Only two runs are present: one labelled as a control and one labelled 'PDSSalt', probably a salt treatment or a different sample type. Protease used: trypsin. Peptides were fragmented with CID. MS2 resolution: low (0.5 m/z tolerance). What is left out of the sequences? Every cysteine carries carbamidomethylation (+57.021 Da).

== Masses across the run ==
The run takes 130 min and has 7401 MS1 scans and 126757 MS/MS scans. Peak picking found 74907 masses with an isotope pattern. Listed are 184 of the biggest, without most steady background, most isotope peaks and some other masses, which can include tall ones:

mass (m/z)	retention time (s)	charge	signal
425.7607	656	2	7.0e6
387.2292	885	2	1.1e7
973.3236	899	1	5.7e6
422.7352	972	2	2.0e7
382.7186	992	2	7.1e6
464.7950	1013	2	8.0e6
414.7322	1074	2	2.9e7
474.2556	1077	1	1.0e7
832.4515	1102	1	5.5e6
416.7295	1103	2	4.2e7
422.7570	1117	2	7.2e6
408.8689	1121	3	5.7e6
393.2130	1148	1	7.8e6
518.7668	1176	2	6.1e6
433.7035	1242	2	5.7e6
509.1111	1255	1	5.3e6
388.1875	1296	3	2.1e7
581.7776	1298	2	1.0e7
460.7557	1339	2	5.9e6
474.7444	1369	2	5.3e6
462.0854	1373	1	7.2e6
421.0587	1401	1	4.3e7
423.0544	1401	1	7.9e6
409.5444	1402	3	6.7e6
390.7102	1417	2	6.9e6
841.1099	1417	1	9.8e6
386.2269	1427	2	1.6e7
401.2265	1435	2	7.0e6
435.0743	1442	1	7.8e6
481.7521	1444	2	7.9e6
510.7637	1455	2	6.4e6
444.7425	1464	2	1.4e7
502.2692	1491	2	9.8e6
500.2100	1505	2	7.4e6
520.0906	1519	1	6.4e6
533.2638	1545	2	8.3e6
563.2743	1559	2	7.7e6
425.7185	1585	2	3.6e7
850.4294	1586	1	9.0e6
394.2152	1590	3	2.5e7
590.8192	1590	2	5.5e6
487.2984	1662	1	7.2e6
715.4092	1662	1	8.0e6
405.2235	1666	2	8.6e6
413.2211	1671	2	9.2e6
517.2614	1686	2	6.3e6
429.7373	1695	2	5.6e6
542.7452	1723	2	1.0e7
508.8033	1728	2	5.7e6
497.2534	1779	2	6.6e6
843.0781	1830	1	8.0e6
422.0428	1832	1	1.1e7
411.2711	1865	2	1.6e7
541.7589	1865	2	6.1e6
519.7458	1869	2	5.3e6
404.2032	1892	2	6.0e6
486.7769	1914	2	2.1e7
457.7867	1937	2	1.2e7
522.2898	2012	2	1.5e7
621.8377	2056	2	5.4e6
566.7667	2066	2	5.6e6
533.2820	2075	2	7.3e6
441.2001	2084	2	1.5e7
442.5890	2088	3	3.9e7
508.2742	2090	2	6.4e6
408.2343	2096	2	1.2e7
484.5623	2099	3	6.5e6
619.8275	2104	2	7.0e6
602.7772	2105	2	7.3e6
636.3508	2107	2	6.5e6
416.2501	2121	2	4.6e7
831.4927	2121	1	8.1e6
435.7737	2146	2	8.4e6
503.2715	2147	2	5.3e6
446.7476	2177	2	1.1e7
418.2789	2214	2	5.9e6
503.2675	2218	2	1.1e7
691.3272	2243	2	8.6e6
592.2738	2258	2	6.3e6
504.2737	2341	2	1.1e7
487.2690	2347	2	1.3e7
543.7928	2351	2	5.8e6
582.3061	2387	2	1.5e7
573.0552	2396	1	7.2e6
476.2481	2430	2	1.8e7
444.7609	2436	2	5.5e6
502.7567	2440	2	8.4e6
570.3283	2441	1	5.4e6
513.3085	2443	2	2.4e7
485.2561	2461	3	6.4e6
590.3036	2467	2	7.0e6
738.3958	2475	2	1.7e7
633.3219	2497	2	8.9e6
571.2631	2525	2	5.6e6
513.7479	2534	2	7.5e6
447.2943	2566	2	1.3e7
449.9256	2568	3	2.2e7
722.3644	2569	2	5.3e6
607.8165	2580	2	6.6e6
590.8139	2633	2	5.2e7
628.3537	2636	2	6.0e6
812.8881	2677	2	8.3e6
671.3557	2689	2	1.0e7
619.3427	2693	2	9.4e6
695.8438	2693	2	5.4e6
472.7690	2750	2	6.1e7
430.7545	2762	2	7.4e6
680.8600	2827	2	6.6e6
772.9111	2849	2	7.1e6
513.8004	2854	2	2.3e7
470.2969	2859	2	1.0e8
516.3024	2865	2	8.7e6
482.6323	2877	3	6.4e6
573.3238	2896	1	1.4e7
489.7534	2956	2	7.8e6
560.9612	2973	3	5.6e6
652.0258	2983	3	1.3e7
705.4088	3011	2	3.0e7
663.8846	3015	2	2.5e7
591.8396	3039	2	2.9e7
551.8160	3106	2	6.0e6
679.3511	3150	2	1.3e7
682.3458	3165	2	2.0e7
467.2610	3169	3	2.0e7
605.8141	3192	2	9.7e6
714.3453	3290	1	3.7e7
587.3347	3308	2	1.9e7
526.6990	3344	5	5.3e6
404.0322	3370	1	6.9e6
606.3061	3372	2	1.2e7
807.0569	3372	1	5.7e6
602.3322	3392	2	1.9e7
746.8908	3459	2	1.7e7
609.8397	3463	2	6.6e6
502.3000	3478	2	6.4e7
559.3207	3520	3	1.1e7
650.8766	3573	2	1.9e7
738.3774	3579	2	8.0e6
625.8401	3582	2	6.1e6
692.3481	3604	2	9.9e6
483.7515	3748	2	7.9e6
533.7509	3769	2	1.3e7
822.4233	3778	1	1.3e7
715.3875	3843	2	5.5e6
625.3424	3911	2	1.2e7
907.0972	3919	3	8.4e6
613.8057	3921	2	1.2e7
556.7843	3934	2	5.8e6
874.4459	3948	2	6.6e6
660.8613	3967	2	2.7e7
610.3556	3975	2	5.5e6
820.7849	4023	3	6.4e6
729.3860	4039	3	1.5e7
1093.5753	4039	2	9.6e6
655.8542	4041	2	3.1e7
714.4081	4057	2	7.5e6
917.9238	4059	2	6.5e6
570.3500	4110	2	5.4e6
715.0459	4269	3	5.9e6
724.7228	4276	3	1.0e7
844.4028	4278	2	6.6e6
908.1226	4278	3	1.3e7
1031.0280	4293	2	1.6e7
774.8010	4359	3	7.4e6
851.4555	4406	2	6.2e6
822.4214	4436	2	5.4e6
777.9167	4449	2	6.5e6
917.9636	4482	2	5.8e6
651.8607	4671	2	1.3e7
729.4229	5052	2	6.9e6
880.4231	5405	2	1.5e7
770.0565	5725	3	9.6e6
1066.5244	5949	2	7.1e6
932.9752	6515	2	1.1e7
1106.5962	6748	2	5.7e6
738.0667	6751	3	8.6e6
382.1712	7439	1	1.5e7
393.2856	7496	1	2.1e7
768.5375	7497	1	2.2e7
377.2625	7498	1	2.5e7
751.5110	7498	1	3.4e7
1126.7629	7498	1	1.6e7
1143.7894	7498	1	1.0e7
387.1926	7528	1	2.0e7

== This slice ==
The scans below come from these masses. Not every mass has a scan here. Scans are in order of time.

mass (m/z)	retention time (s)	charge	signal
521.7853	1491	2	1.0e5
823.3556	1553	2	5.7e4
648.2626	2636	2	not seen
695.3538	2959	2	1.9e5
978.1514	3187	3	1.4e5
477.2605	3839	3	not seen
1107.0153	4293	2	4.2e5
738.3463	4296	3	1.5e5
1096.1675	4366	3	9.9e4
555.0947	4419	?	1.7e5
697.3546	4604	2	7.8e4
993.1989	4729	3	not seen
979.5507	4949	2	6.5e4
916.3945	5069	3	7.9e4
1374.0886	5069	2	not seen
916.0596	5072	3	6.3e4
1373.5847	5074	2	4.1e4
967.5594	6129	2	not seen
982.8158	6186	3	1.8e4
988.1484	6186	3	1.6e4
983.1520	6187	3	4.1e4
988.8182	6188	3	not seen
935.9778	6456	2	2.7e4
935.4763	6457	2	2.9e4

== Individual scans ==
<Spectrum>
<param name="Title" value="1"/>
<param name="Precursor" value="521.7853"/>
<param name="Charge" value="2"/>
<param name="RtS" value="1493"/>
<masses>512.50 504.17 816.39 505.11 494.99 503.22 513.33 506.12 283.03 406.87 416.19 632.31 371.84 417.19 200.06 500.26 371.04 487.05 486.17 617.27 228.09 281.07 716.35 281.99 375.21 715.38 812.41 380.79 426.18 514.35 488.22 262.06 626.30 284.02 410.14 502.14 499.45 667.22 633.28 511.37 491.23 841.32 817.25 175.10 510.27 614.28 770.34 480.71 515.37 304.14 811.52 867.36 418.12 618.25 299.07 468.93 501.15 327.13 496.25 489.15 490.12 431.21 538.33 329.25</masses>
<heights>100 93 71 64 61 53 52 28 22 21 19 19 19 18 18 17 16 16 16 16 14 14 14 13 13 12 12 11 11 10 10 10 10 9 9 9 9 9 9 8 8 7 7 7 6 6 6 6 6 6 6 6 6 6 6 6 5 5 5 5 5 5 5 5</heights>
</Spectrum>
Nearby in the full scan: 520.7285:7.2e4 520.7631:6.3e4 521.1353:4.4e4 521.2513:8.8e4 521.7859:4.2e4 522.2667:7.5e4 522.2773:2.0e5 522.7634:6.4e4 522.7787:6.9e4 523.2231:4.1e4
Interpreted peaks: y1 +R 175.10, y6 617.27, y7 +V 716.35, b4 327.13, b5 +V 426.18, b7 +EA 626.30, b9 +GQ 811.52, y8-NH3 770.34, y9-NH3 841.32, a3 228.09, a4 299.07, parent-H2O++ 512.50, y6 M+1 618.25
Putative peptide: ALAAVEAGQGR
Confidence in the match: 99%

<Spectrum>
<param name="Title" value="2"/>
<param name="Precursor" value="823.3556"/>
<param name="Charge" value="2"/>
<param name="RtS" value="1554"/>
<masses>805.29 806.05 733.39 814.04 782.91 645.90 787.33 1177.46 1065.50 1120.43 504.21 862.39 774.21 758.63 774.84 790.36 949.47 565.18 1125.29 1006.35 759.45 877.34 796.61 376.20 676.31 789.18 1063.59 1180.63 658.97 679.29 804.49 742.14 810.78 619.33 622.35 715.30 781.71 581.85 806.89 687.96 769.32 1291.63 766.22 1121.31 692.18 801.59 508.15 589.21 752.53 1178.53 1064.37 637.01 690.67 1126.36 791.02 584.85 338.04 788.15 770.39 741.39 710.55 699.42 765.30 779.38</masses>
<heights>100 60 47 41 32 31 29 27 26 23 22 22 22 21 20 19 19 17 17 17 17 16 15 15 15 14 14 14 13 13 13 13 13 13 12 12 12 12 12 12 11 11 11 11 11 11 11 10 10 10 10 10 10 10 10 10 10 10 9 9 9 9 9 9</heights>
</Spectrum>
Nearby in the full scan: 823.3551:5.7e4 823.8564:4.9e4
Interpreted peaks: y4 376.20, y6 +GA 504.21, y7 +D 619.33, y8 +G 676.31, y9 +G 733.39, y10 +E 862.39, y11 +S 949.47, y12 +G 1006.35, y13 +G 1063.59, y14 +G 1120.43, y15 +G 1177.46, y15++ 589.21, y16++ +L 645.90, y17++ +E 710.55, y9-H2O 715.30, b5-H2O 508.15, b6-H2O 565.18, b7-H2O 622.35, b8-H2O 679.29, parent-H2O++ 814.04, y14 M+1 1121.31, y15 M+1 1178.53
Putative peptide: EPELGGGGSEGGDGAGSGR
Confidence in the match: 99%

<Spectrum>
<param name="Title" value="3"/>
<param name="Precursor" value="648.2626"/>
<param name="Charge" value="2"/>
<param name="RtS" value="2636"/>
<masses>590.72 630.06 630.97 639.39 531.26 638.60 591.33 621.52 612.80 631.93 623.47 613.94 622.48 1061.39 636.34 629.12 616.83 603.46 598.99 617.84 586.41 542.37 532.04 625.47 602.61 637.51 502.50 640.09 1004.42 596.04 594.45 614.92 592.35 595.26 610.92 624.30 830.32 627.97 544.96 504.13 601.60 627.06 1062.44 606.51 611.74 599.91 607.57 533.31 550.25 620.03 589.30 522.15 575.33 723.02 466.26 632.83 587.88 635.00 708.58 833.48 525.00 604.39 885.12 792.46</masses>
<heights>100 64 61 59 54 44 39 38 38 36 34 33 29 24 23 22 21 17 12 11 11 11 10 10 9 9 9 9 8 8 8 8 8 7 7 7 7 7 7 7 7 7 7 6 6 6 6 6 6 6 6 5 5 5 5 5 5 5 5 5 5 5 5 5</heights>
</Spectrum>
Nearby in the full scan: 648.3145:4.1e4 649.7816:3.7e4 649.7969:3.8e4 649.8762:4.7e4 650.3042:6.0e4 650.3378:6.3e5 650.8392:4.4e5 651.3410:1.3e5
Interpreted peaks: y3 +MCR 466.26, y4 +Y 629.12, y5 +Y 792.46, y7 +PD 1004.42, y8 +G 1061.39, y8++ 531.26, y9++ +Y 612.80, b5 504.13, b7 +YY 830.32, parent-H2O++ 639.39, parent-NH3++ 640.09, y8 M+1 1062.44
Putative peptide: AYGPDYYMCR
Confidence in the match: 99%

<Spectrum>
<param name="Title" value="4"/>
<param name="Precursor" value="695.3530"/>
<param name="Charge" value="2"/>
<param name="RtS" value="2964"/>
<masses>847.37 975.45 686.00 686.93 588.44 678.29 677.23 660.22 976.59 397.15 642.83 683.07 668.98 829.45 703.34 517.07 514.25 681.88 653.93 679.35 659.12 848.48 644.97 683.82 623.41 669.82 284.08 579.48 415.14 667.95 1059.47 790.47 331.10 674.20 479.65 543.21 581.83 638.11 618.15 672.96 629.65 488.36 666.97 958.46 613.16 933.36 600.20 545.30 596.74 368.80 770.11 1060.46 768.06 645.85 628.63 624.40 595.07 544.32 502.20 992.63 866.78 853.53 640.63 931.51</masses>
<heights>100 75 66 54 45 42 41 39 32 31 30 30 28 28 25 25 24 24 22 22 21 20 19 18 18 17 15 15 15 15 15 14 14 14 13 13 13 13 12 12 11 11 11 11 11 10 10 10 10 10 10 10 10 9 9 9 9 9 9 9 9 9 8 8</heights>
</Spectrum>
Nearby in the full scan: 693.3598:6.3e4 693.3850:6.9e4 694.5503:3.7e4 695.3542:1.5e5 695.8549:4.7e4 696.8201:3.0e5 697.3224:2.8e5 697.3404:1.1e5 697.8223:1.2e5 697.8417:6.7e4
Interpreted peaks: y3 +SPK 331.10, y6 +PFQ 703.34, y7 +S 790.47, y8 +G 847.37, y9 +Q 975.45, y9++ 488.36, y11++ +SI 588.44, b4 415.14, b5 +Q 543.21, b6 +G 600.20, b9 +SPF 931.51, b10 +Q 1059.47, y9-NH3 958.46, b3-H2O 284.08, b4-H2O 397.15, parent-H2O++ 686.00, y8 M+1 848.48, y9 M+1 976.59, b10 M+1 1060.46
Putative peptide: DVSIQGSPFQSPK
Confidence in the match: 99%

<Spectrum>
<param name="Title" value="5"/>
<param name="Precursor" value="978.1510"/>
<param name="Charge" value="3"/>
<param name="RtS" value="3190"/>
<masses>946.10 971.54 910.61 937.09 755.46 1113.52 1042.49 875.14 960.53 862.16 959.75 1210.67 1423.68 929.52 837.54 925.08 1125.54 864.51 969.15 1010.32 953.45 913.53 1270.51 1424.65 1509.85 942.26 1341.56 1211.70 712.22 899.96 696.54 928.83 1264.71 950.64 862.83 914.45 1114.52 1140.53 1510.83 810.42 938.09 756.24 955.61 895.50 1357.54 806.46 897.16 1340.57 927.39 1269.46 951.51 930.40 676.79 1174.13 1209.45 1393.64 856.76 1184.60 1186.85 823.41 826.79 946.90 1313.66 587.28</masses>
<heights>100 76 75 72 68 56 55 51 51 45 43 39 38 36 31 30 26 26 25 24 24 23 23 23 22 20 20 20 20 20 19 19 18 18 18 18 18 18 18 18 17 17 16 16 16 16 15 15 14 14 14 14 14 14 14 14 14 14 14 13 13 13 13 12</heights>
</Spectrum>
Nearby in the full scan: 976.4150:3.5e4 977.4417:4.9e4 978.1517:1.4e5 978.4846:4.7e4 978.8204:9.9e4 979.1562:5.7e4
Interpreted peaks: y9 971.54, y10 +A 1042.49, y11 +A 1113.52, y12 +A 1184.60, y13 +E 1313.66, y15 +PV 1509.85, y15++ 755.46, y17++ +AA 826.79, y18++ +A 862.16, y24++ 1125.54, b5 587.28, b9 913.53, b12 +PAE 1210.67, b14++ +AA 676.79, b15 +A 1423.68, b15++ 712.22, b17++ +PV 810.42, b18++ +E 875.14, b19++ +A 910.61, b20++ +A 946.10, b9-H2O 895.50, b20-H2O++ 937.09, b10 or y21++ 1010.32, b29++ or y29-H2O++ 1393.64, y11 M+1 1114.52, b12 M+1 1211.70, b15 M+1 1424.65, y15 M+1 1510.83
Putative peptide: KEEAEPSAAPAEAAAPVEAAAPAAEVVEEK
Confidence in the match: 99%

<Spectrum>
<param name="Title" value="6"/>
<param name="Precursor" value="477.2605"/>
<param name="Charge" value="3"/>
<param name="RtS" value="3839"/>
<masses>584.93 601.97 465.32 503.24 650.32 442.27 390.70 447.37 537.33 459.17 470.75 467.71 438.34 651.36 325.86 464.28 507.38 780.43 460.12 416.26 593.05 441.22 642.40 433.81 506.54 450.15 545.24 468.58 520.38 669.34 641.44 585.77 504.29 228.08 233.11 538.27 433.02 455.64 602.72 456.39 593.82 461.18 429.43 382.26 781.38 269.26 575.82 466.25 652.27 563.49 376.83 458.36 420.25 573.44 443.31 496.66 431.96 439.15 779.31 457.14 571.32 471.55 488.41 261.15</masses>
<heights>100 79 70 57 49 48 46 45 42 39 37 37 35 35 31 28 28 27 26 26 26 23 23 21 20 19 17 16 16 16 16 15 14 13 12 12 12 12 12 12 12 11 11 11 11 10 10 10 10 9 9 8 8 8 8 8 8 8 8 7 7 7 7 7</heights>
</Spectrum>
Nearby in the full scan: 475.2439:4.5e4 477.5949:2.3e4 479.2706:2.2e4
Interpreted peaks: y4 503.24, y5 +F 650.32, y6 +E 779.31, y7++ +N 447.37, y8++ +V 496.66, y10++ +PL 601.97, b2 +LN 228.08, b4 +PL 438.34, b5 +V 537.33, b7 +NE 780.43, b8++ +F 464.28, b11++ +DQI 642.40, b4-H2O 420.25, y5++ or b6++ 325.86, b4 M+1 439.15, y4 M+1 504.29, b5 M+1 538.27, b7 M+1 781.38
Putative peptide: LNPLVNEFDQIK
Confidence in the match: 99%

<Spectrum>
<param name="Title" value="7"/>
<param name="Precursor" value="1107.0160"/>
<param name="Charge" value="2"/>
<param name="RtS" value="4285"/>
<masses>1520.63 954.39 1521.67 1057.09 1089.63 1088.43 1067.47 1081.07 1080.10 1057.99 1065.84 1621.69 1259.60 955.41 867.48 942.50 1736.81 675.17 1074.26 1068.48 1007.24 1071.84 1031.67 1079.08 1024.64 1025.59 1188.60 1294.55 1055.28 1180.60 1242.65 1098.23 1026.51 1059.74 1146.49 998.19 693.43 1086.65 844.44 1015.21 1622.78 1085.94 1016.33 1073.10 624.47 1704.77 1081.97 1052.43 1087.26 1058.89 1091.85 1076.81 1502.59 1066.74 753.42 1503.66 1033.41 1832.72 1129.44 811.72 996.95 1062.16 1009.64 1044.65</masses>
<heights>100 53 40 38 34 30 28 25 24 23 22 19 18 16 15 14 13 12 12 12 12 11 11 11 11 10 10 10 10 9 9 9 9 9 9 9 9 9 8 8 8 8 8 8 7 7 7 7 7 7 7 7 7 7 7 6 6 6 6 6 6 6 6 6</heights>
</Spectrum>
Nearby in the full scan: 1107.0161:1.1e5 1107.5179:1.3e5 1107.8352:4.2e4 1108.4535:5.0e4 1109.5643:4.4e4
Interpreted peaks: y7 753.42, y8 +N 867.48, y9 +S 954.39, y10 +L 1067.47, y11 +L 1180.60, y12 +N 1294.55, y14 +PE 1520.63, y15 +T 1621.69, y16 +D 1736.81, y17++ +F 942.50, y18++ +E 1007.24, b6 693.43, b9 +PEN 1033.41, b10 +L 1146.49, b11 +L 1259.60, b15 1704.77, b17 +GA 1832.72, y14-H2O 1502.59, b6-H2O 675.17, b10-NH3 1129.44, b11-NH3 1242.65, parent-H2O++ 1098.23, y9 M+1 955.41, y10 M+1 1068.48, y14 M+1 1521.67, y15 M+1 1622.78
Putative peptide: ISEFDTPENLLSNEDGAFSK
Confidence in the match: 99%

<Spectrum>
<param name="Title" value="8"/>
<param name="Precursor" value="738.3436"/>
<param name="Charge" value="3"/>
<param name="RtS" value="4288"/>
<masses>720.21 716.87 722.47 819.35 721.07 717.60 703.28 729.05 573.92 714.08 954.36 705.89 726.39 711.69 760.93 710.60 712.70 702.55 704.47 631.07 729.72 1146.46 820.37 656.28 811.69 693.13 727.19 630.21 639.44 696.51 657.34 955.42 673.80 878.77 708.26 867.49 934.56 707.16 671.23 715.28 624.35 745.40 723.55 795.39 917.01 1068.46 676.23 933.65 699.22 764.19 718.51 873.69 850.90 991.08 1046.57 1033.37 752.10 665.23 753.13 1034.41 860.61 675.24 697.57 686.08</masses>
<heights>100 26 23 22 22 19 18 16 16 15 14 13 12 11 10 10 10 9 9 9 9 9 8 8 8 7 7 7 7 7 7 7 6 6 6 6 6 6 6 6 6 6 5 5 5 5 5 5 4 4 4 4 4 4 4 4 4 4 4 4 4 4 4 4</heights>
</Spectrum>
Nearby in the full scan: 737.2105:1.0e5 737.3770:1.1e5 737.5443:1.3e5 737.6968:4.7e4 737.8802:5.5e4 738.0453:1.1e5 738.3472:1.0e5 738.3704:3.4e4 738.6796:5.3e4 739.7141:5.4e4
Same neutral mass as scan 7, in a different charge state and at about the same time. Recurring here: scan 7's b9, b10, y8 and y9.
Interpreted peaks: y6 624.35, y8 +NE 867.49, y9 +S 954.36, y14++ 760.93, b9 1033.37, b10 +L 1146.46, b10++ 573.92, y9 M+1 955.42
Putative peptide: ISEFDTPENLLSNEDGAFSK
Confidence in the match: 90%

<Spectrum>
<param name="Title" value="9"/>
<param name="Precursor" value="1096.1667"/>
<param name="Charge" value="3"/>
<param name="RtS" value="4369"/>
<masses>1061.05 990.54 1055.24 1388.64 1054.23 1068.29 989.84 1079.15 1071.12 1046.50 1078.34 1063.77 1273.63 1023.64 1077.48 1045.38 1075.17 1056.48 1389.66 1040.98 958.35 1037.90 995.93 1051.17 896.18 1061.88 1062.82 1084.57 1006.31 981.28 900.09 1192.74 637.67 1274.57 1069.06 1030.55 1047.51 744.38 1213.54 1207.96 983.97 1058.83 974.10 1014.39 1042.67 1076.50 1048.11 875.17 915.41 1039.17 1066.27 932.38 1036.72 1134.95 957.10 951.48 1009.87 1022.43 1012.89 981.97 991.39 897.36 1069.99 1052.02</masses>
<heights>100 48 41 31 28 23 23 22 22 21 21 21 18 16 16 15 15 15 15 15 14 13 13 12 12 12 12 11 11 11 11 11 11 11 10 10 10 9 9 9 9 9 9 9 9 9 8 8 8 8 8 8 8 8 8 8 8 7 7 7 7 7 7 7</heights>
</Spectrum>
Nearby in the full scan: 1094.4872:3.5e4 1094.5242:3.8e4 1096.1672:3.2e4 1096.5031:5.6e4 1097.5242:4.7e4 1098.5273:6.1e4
Interpreted peaks: y12 1273.63, y13 +D 1388.64, y18++ 983.97, y19++ +N 1040.98, y20++ +S 1084.57, y21++ +T 1134.95, y22++ +D 1192.74, b16++ 900.09, b19++ +VDP 1055.24, y12 M+1 1274.57, y13 M+1 1389.66
Putative peptide: SQLQTTNEDTSNNSDYVDPSDILESSLNAK via the M+1 peak
Confidence in the match: 85%
Also possible: something else (15%)

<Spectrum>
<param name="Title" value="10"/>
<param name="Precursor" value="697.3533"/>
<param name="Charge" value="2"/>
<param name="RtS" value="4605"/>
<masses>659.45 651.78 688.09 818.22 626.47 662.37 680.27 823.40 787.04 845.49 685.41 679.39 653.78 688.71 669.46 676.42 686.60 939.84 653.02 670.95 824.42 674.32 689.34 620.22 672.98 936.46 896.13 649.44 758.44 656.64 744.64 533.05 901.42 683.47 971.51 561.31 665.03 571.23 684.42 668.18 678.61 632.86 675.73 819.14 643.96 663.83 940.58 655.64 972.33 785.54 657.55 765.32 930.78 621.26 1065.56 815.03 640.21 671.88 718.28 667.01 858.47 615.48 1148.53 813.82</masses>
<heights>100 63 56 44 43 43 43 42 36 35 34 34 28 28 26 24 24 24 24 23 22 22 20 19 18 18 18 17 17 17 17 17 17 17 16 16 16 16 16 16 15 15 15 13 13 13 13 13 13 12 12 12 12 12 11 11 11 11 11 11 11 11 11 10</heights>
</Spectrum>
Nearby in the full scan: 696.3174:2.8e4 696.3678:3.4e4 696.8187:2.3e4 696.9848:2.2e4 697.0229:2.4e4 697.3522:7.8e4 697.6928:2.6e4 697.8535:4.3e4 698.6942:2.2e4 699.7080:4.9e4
Interpreted peaks: y5 561.31, y6 +D 676.42, y7 +F 823.40, y8 +I 936.46, y9 +E 1065.56, y10++ +W 626.47, b5 571.23, b6 +F 718.28, b10 1148.53, parent-H2O++ 688.09, y7 M+1 824.42
Putative peptide: AAWEIFDSLDVK
Confidence in the match: 99%

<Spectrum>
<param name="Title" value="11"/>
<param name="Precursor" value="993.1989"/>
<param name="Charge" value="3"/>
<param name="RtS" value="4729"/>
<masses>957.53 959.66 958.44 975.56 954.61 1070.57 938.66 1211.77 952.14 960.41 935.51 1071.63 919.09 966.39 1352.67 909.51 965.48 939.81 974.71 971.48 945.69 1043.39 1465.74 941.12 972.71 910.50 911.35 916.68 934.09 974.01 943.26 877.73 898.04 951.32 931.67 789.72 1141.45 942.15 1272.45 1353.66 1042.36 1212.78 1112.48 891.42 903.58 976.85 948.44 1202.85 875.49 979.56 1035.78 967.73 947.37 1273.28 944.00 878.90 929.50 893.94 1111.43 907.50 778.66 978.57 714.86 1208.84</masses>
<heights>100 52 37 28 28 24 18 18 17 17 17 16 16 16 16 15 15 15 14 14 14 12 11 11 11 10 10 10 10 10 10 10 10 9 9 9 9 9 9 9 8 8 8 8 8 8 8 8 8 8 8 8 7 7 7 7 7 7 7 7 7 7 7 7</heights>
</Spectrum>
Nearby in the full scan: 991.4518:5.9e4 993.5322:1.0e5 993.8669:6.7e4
Interpreted peaks: y9 957.53, y11 +AL 1141.45, y26++ 1211.77, b9 909.51, b20++ 919.09, b26++ 1208.84, b9-H2O 891.42, b10-H2O 978.57, b10-NH3 979.56, b21-H2O++ 945.69, y10 or y23++ 1070.57, y13-NH3 or b29++ 1352.67, b9 M+1 910.50, y9 M+1 958.44
Putative peptide: LLESLPQGASGVAGLAGSDLALPAQVASEQK
Confidence in the match: 60%
Also possible: something else (40%)

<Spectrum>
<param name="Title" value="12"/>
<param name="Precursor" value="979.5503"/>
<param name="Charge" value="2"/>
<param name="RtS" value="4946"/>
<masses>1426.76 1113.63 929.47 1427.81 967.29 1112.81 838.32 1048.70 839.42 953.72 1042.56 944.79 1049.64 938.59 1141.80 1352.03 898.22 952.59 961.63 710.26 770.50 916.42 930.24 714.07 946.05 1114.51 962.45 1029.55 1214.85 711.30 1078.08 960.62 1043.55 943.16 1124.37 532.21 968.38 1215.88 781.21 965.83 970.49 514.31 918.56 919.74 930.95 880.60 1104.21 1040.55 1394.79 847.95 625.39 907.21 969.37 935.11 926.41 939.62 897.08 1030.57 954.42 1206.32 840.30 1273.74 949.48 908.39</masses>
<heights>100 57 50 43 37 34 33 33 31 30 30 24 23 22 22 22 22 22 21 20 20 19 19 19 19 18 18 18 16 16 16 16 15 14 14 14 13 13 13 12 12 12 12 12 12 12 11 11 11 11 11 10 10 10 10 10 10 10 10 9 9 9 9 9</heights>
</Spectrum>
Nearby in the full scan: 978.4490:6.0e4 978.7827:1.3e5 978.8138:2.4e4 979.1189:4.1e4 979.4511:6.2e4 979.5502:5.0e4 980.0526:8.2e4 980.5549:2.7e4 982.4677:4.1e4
Interpreted peaks: y9 929.47, y10 +L 1042.56, y14 1426.76, y14++ 714.07, y15++ +L 770.50, b5 532.21, b9 916.42, b10 +L 1029.55, b5-H2O 514.31, parent-H2O++ 970.49, b10 M+1 1030.57, y10 M+1 1043.55, y14 M+1 1427.81
Putative peptide: SFALLPTSVLPTADASVLR
Confidence in the match: 90%

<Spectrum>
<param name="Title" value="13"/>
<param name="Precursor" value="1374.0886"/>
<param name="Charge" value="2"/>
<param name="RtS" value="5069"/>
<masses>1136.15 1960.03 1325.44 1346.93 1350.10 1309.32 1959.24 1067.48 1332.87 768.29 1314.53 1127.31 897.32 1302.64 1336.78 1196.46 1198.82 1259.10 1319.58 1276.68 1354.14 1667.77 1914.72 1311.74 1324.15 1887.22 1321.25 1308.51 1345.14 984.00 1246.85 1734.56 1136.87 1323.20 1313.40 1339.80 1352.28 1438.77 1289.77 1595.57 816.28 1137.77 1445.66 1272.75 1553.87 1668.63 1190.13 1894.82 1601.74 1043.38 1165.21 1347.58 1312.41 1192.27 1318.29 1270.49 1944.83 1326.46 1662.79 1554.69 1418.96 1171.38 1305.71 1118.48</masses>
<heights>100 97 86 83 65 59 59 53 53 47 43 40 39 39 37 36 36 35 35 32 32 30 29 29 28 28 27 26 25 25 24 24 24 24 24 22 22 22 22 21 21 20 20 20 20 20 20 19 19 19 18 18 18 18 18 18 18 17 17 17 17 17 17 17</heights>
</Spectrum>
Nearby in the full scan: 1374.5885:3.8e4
Interpreted peaks: y6 768.29, y7 +E 897.32, y9 +GI 1067.48, y10 +E 1196.46, y11 +E 1325.44, y14 +DDI 1668.63, y19++ 1136.15, y20++ +A 1171.38, y23++ +ESS 1323.20, b12 1308.51, y11 M+1 1326.46
Putative peptide: TESSAPIFNMDDIEEGIEGYEDER via the M+1 peak
Confidence in the match: 90%

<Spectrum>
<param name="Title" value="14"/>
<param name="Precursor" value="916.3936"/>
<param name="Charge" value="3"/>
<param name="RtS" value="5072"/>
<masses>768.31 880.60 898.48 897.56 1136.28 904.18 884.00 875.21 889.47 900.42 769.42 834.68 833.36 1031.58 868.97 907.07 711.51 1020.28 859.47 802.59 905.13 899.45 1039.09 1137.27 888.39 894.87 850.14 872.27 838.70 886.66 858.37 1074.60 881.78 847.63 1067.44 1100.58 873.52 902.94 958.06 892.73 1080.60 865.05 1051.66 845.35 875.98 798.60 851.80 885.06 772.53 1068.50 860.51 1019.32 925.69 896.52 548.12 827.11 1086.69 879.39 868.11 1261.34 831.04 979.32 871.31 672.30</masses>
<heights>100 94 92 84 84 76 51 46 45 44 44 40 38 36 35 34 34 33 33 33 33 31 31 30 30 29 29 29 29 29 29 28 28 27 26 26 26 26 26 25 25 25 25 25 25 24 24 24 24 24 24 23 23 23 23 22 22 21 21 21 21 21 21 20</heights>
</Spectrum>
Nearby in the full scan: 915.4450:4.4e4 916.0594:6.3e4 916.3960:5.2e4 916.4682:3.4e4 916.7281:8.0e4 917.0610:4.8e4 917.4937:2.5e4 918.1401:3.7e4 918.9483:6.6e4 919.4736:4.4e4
Interpreted peaks: y4 548.12, y6 +GY 768.31, y7 +E 897.56, y9 +GI 1067.44, y15++ 900.42, y19++ 1136.28, b8 833.36, b16++ 868.97, b17++ +I 925.69, y7-H2O 879.39, y5 or b13++ 711.51, y6 M+1 769.42
Putative peptide: TESSAPIFNMDDIEEGIEGYEDER via the M+1 peak
Confidence in the match: 85%
Also possible: something else (15%)

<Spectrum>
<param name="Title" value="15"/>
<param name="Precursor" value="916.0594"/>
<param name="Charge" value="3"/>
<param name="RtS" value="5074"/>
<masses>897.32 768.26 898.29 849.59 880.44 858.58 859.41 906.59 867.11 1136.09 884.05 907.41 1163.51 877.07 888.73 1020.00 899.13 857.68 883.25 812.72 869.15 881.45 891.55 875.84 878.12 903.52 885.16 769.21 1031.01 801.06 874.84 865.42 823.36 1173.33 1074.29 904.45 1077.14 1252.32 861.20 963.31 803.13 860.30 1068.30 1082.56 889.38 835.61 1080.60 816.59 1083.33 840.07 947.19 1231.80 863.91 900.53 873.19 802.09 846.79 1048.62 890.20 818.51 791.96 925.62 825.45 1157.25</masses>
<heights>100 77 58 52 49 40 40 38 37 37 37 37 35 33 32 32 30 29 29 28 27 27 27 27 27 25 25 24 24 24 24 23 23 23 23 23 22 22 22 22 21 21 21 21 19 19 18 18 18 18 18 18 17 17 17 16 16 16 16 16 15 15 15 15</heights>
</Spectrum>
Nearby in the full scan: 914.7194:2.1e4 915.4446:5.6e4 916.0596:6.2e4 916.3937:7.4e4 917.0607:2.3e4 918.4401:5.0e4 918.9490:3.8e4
Interpreted peaks: y6 768.26, y7 +E 897.32, y15++ 900.53, y17++ +FN 1031.01, y19++ +PI 1136.09, b16++ 869.15, b17++ +I 925.62, y6 M+1 769.21, y7 M+1 898.29
Putative peptide: TESSAPIFNMDDIEEGIEGYEDER
Confidence in the match: 60%
Also possible: something else (40%)

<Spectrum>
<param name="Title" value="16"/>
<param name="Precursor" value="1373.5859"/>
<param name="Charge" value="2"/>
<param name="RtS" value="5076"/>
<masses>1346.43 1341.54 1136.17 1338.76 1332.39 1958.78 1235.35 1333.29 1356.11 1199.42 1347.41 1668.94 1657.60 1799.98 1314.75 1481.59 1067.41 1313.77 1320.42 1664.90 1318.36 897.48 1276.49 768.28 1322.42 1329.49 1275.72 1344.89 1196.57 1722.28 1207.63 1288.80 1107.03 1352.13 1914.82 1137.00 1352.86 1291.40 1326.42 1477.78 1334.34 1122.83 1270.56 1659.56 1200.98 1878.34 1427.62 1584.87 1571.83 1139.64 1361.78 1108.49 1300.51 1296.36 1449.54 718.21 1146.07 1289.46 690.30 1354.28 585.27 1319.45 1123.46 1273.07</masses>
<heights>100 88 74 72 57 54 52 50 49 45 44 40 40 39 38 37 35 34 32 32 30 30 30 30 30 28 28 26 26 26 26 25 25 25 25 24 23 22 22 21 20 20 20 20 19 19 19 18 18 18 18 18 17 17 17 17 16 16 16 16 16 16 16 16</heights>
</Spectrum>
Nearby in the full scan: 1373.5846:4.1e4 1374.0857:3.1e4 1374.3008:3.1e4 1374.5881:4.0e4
Interpreted peaks: y6 768.28, y7 +E 897.48, y9 +GI 1067.41, y10 +E 1196.57, y14 1668.94, y15 +M 1799.98, y19++ 1136.17
Putative peptide: TESSAPIFNMDDIEEGIEGYEDER
Confidence in the match: 90%

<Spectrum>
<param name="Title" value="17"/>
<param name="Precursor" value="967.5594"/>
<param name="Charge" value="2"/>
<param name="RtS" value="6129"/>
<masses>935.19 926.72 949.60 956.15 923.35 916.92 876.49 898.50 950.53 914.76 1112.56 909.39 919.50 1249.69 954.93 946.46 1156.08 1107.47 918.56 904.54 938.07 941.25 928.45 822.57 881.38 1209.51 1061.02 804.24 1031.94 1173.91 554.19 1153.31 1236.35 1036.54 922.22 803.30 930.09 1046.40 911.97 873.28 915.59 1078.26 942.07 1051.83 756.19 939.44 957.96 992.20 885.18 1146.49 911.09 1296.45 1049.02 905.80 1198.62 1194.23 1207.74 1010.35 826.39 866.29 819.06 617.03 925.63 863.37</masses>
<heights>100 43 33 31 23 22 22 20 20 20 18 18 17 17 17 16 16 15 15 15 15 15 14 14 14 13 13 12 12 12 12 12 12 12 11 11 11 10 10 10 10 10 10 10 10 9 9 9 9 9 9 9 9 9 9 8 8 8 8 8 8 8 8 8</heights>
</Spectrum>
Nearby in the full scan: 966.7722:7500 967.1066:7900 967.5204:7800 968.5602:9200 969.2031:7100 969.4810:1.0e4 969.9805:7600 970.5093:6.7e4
Interpreted peaks: y8 898.50, y10 +TI 1112.56, y11 +H 1249.69, b7 822.57, b8 +T 923.35, b9 +I 1036.54, b5-H2O 554.19
Putative peptide: [-17.0265]-QFLSILHTIPLIVVDSR
Confidence in the match: 90%

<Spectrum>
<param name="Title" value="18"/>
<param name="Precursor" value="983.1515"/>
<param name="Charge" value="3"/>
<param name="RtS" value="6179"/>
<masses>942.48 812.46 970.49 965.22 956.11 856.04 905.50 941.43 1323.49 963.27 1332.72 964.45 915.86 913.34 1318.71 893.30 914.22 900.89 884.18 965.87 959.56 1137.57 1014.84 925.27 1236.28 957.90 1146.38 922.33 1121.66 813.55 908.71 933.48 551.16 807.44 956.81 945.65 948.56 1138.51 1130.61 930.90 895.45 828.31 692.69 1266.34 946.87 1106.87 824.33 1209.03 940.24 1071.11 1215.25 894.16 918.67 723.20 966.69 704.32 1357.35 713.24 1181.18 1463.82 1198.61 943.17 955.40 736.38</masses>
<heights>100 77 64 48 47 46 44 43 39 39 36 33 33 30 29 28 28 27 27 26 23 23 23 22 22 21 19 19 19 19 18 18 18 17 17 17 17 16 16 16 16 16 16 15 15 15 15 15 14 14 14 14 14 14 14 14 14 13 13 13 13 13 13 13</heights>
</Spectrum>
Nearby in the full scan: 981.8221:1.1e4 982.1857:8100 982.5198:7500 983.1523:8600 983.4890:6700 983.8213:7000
Interpreted peaks: y5 551.16, y11 1137.57, y15++ 812.46, y16++ +S 856.04, y17++ +D 913.34, y19++ +AM 1014.84, b10 1121.66, b12 +DS 1323.49, b16++ 905.50, b17++ +D 963.27, b22++ 1198.61, y20++ or b19++ 1071.11, y11 M+1 1138.51
Putative peptide: IAVPMFFLAMDSPQNFDSEALAGTVFK via the M+1 peak
Confidence in the match: 90%

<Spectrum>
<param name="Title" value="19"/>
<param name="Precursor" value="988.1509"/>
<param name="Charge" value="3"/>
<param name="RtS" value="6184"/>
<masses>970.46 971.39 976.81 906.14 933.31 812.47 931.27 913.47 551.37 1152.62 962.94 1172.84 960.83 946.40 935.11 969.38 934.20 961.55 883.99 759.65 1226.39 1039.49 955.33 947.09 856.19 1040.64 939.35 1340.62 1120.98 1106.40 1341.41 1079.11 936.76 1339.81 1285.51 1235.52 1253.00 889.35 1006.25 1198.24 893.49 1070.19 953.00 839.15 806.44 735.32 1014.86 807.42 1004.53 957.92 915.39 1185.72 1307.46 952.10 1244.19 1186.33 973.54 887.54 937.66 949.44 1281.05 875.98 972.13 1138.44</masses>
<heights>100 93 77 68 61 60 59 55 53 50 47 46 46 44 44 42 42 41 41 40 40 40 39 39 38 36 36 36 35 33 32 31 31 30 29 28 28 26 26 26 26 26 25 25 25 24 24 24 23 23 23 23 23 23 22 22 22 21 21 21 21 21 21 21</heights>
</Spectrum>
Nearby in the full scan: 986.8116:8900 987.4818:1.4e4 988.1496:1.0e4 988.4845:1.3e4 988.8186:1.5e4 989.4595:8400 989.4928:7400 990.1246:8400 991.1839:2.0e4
Interpreted peaks: y5 551.37, y7 +LA 735.32, y15++ 812.47, y16++ +S 856.19, y21++ 1152.62, y24++ +PMF 1340.62, b18++ 1014.86, b24++ 1285.51, y10-H2O 1004.53, y8 or b7 806.44, y17++ or b16++ 913.47, b19-H2O++ or y20-H2O++ 1070.19, y20++ or b19++ 1079.11, b23++ or b11-NH3 1235.52
Putative peptide: IAVPMFFLAM[+15.9949]DSPQNFDSEALAGTVFK
Confidence in the match: 55%
Also possible: IAVPM[+15.9949]FFLAMDSPQNFDSEALAGTVFK (35%)
Same sequence; the site is what is uncertain.

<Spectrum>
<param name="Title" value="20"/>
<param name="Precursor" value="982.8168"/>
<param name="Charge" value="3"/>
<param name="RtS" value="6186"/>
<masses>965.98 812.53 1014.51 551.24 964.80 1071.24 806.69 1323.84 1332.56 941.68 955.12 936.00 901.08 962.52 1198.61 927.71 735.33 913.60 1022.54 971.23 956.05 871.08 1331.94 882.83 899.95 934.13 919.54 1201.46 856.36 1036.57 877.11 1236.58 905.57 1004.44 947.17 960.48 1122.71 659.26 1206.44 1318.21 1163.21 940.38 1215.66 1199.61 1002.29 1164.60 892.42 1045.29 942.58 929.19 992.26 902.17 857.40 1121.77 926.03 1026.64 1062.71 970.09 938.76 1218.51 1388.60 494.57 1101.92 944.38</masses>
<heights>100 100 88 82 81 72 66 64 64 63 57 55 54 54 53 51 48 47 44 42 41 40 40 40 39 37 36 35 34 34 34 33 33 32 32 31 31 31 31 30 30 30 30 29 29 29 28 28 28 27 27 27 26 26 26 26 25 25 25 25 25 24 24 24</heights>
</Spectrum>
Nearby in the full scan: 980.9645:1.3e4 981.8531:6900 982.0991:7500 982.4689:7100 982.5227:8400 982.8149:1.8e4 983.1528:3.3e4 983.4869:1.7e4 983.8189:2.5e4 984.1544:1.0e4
Interpreted peaks: y4 494.57, y5 +G 551.24, y10 1022.54, y15++ 812.53, y16++ +S 856.36, y17++ +D 913.60, y19++ +AM 1014.51, y24++ 1332.56, b8 919.54, b10 +AM 1121.77, b12 +DS 1323.84, b16++ 905.57, b21++ 1163.21, b22++ +A 1198.61, y18-H2O++ 970.09, y8 or b7 806.69, y20++ or b19++ 1071.24, y22++ or b23-H2O++ 1218.51
Putative peptide: IAVPMFFLAMDSPQNFDSEALAGTVFK
Confidence in the match: 99%

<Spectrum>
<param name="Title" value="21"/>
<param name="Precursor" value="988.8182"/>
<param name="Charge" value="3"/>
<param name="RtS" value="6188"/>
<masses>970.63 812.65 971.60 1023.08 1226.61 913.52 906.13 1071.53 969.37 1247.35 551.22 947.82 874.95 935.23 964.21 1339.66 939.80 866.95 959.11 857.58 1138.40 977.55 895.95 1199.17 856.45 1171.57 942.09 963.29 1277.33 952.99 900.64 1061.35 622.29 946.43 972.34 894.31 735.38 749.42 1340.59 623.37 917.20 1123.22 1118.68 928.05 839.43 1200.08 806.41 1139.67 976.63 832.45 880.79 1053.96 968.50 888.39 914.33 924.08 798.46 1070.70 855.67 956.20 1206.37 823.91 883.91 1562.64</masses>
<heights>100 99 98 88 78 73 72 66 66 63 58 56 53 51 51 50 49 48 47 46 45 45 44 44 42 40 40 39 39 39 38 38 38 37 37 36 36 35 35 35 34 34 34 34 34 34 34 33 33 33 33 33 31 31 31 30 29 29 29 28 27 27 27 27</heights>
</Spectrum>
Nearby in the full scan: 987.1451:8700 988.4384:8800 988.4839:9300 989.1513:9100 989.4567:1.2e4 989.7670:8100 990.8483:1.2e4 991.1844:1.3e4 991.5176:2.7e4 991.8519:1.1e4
Interpreted peaks: y5 551.22, y6 +A 622.29, y7 +L 735.38, y8 +A 806.41, y15++ 812.65, y16++ +S 855.67, y20++ 1070.70, b22++ 1206.37, y17++ or b16++ 913.52, y9 or b8 935.23
Putative peptide: IAVPM[+15.9949]FFLAMDSPQNFDSEALAGTVFK via the M+2 peak
Confidence in the match: 50%
Also possible: IAVPMFFLAM[+15.9949]DSPQNFDSEALAGTVFK via the M+2 peak (30%); IAVPMFFLAM[+15.9949]DSPQN[+0.9840]FDSEALAGTVFK via the M+1 peak (5%)

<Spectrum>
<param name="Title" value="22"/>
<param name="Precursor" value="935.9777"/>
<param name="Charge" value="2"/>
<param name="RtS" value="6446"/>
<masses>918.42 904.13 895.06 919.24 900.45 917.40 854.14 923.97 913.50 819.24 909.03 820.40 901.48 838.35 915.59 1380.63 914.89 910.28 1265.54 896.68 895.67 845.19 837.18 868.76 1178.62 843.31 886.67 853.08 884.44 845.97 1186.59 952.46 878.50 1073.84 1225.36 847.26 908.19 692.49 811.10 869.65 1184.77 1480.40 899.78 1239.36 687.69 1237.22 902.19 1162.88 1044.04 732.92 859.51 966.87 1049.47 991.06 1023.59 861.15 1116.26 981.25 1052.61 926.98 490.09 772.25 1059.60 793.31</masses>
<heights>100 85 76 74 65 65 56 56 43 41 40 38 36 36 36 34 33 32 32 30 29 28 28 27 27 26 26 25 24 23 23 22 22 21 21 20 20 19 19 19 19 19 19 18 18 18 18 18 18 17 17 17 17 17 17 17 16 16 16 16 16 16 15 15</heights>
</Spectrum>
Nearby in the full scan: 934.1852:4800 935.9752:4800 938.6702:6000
Interpreted peaks: y4 490.09, y7 +DDV 819.24, y8 +V 918.42, y10 +FL 1178.62, y11 +S 1265.54, b9 952.46, b13 1380.63, y8 M+1 919.24
Putative peptide: DGFTAISFLVDDVLETK via the M+1 peak
Confidence in the match: 40%
Also possible: something else (60%)

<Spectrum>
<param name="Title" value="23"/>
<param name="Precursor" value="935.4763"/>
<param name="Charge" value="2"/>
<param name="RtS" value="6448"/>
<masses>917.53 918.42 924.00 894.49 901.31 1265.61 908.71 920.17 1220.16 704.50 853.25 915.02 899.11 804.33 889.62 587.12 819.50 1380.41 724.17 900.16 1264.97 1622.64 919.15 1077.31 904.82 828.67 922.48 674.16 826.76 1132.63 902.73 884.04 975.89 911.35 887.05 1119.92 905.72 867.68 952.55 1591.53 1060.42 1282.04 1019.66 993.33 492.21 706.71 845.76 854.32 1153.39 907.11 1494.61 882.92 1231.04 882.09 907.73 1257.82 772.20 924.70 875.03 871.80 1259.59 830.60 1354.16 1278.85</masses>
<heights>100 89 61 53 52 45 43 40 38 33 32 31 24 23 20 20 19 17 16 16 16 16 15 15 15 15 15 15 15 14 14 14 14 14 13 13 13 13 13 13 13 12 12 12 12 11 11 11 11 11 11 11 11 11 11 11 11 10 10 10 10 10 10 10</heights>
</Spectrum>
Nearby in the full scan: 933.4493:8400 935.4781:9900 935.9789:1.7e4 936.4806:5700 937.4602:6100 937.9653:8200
Interpreted peaks: y6 704.50, y7 +D 819.50, y8 +V 918.42, y11 +SFL 1265.61, b5 492.21, b9 952.55, b15 1622.64, b6-H2O 587.12, b7-H2O 674.16
Putative peptide: DGFTAISFLVDDVLETK
Confidence in the match: 99%

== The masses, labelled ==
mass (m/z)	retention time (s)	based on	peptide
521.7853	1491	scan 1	ALAAVEAGQGR
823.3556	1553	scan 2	EPELGGGGSEGGDGAGSGR
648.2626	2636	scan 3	AYGPDYYMCR
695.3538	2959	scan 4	DVSIQGSPFQSPK
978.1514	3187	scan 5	KEEAEPSAAPAEAAAPVEAAAPAAEVVEEK
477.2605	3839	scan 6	LNPLVNEFDQIK
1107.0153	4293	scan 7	ISEFDTPENLLSNEDGAFSK
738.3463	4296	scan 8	ISEFDTPENLLSNEDGAFSK
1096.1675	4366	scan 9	SQLQTTNEDTSNNSDYVDPSDILESSLNAK via the M+1 peak
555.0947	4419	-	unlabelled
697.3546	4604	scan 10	AAWEIFDSLDVK
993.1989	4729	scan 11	LLESLPQGASGVAGLAGSDLALPAQVASEQK (uncertain)
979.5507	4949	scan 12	SFALLPTSVLPTADASVLR
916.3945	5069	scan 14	TESSAPIFNMDDIEEGIEGYEDER via the M+1 peak
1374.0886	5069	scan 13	TESSAPIFNMDDIEEGIEGYEDER via the M+1 peak
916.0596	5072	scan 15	TESSAPIFNMDDIEEGIEGYEDER (uncertain)
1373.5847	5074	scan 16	TESSAPIFNMDDIEEGIEGYEDER
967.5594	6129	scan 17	[-17.0265]-QFLSILHTIPLIVVDSR
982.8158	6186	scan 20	IAVPMFFLAMDSPQNFDSEALAGTVFK
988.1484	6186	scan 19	IAVPMFFLAM[+15.9949]DSPQNFDSEALAGTVFK (site uncertain)
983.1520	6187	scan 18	IAVPMFFLAMDSPQNFDSEALAGTVFK via the M+1 peak
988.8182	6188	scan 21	IAVPM[+15.9949]FFLAMDSPQNFDSEALAGTVFK via the M+2 peak (modification uncertain)
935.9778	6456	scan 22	DGFTAISFLVDDVLETK via the M+1 peak (only a guess)
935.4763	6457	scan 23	DGFTAISFLVDDVLETK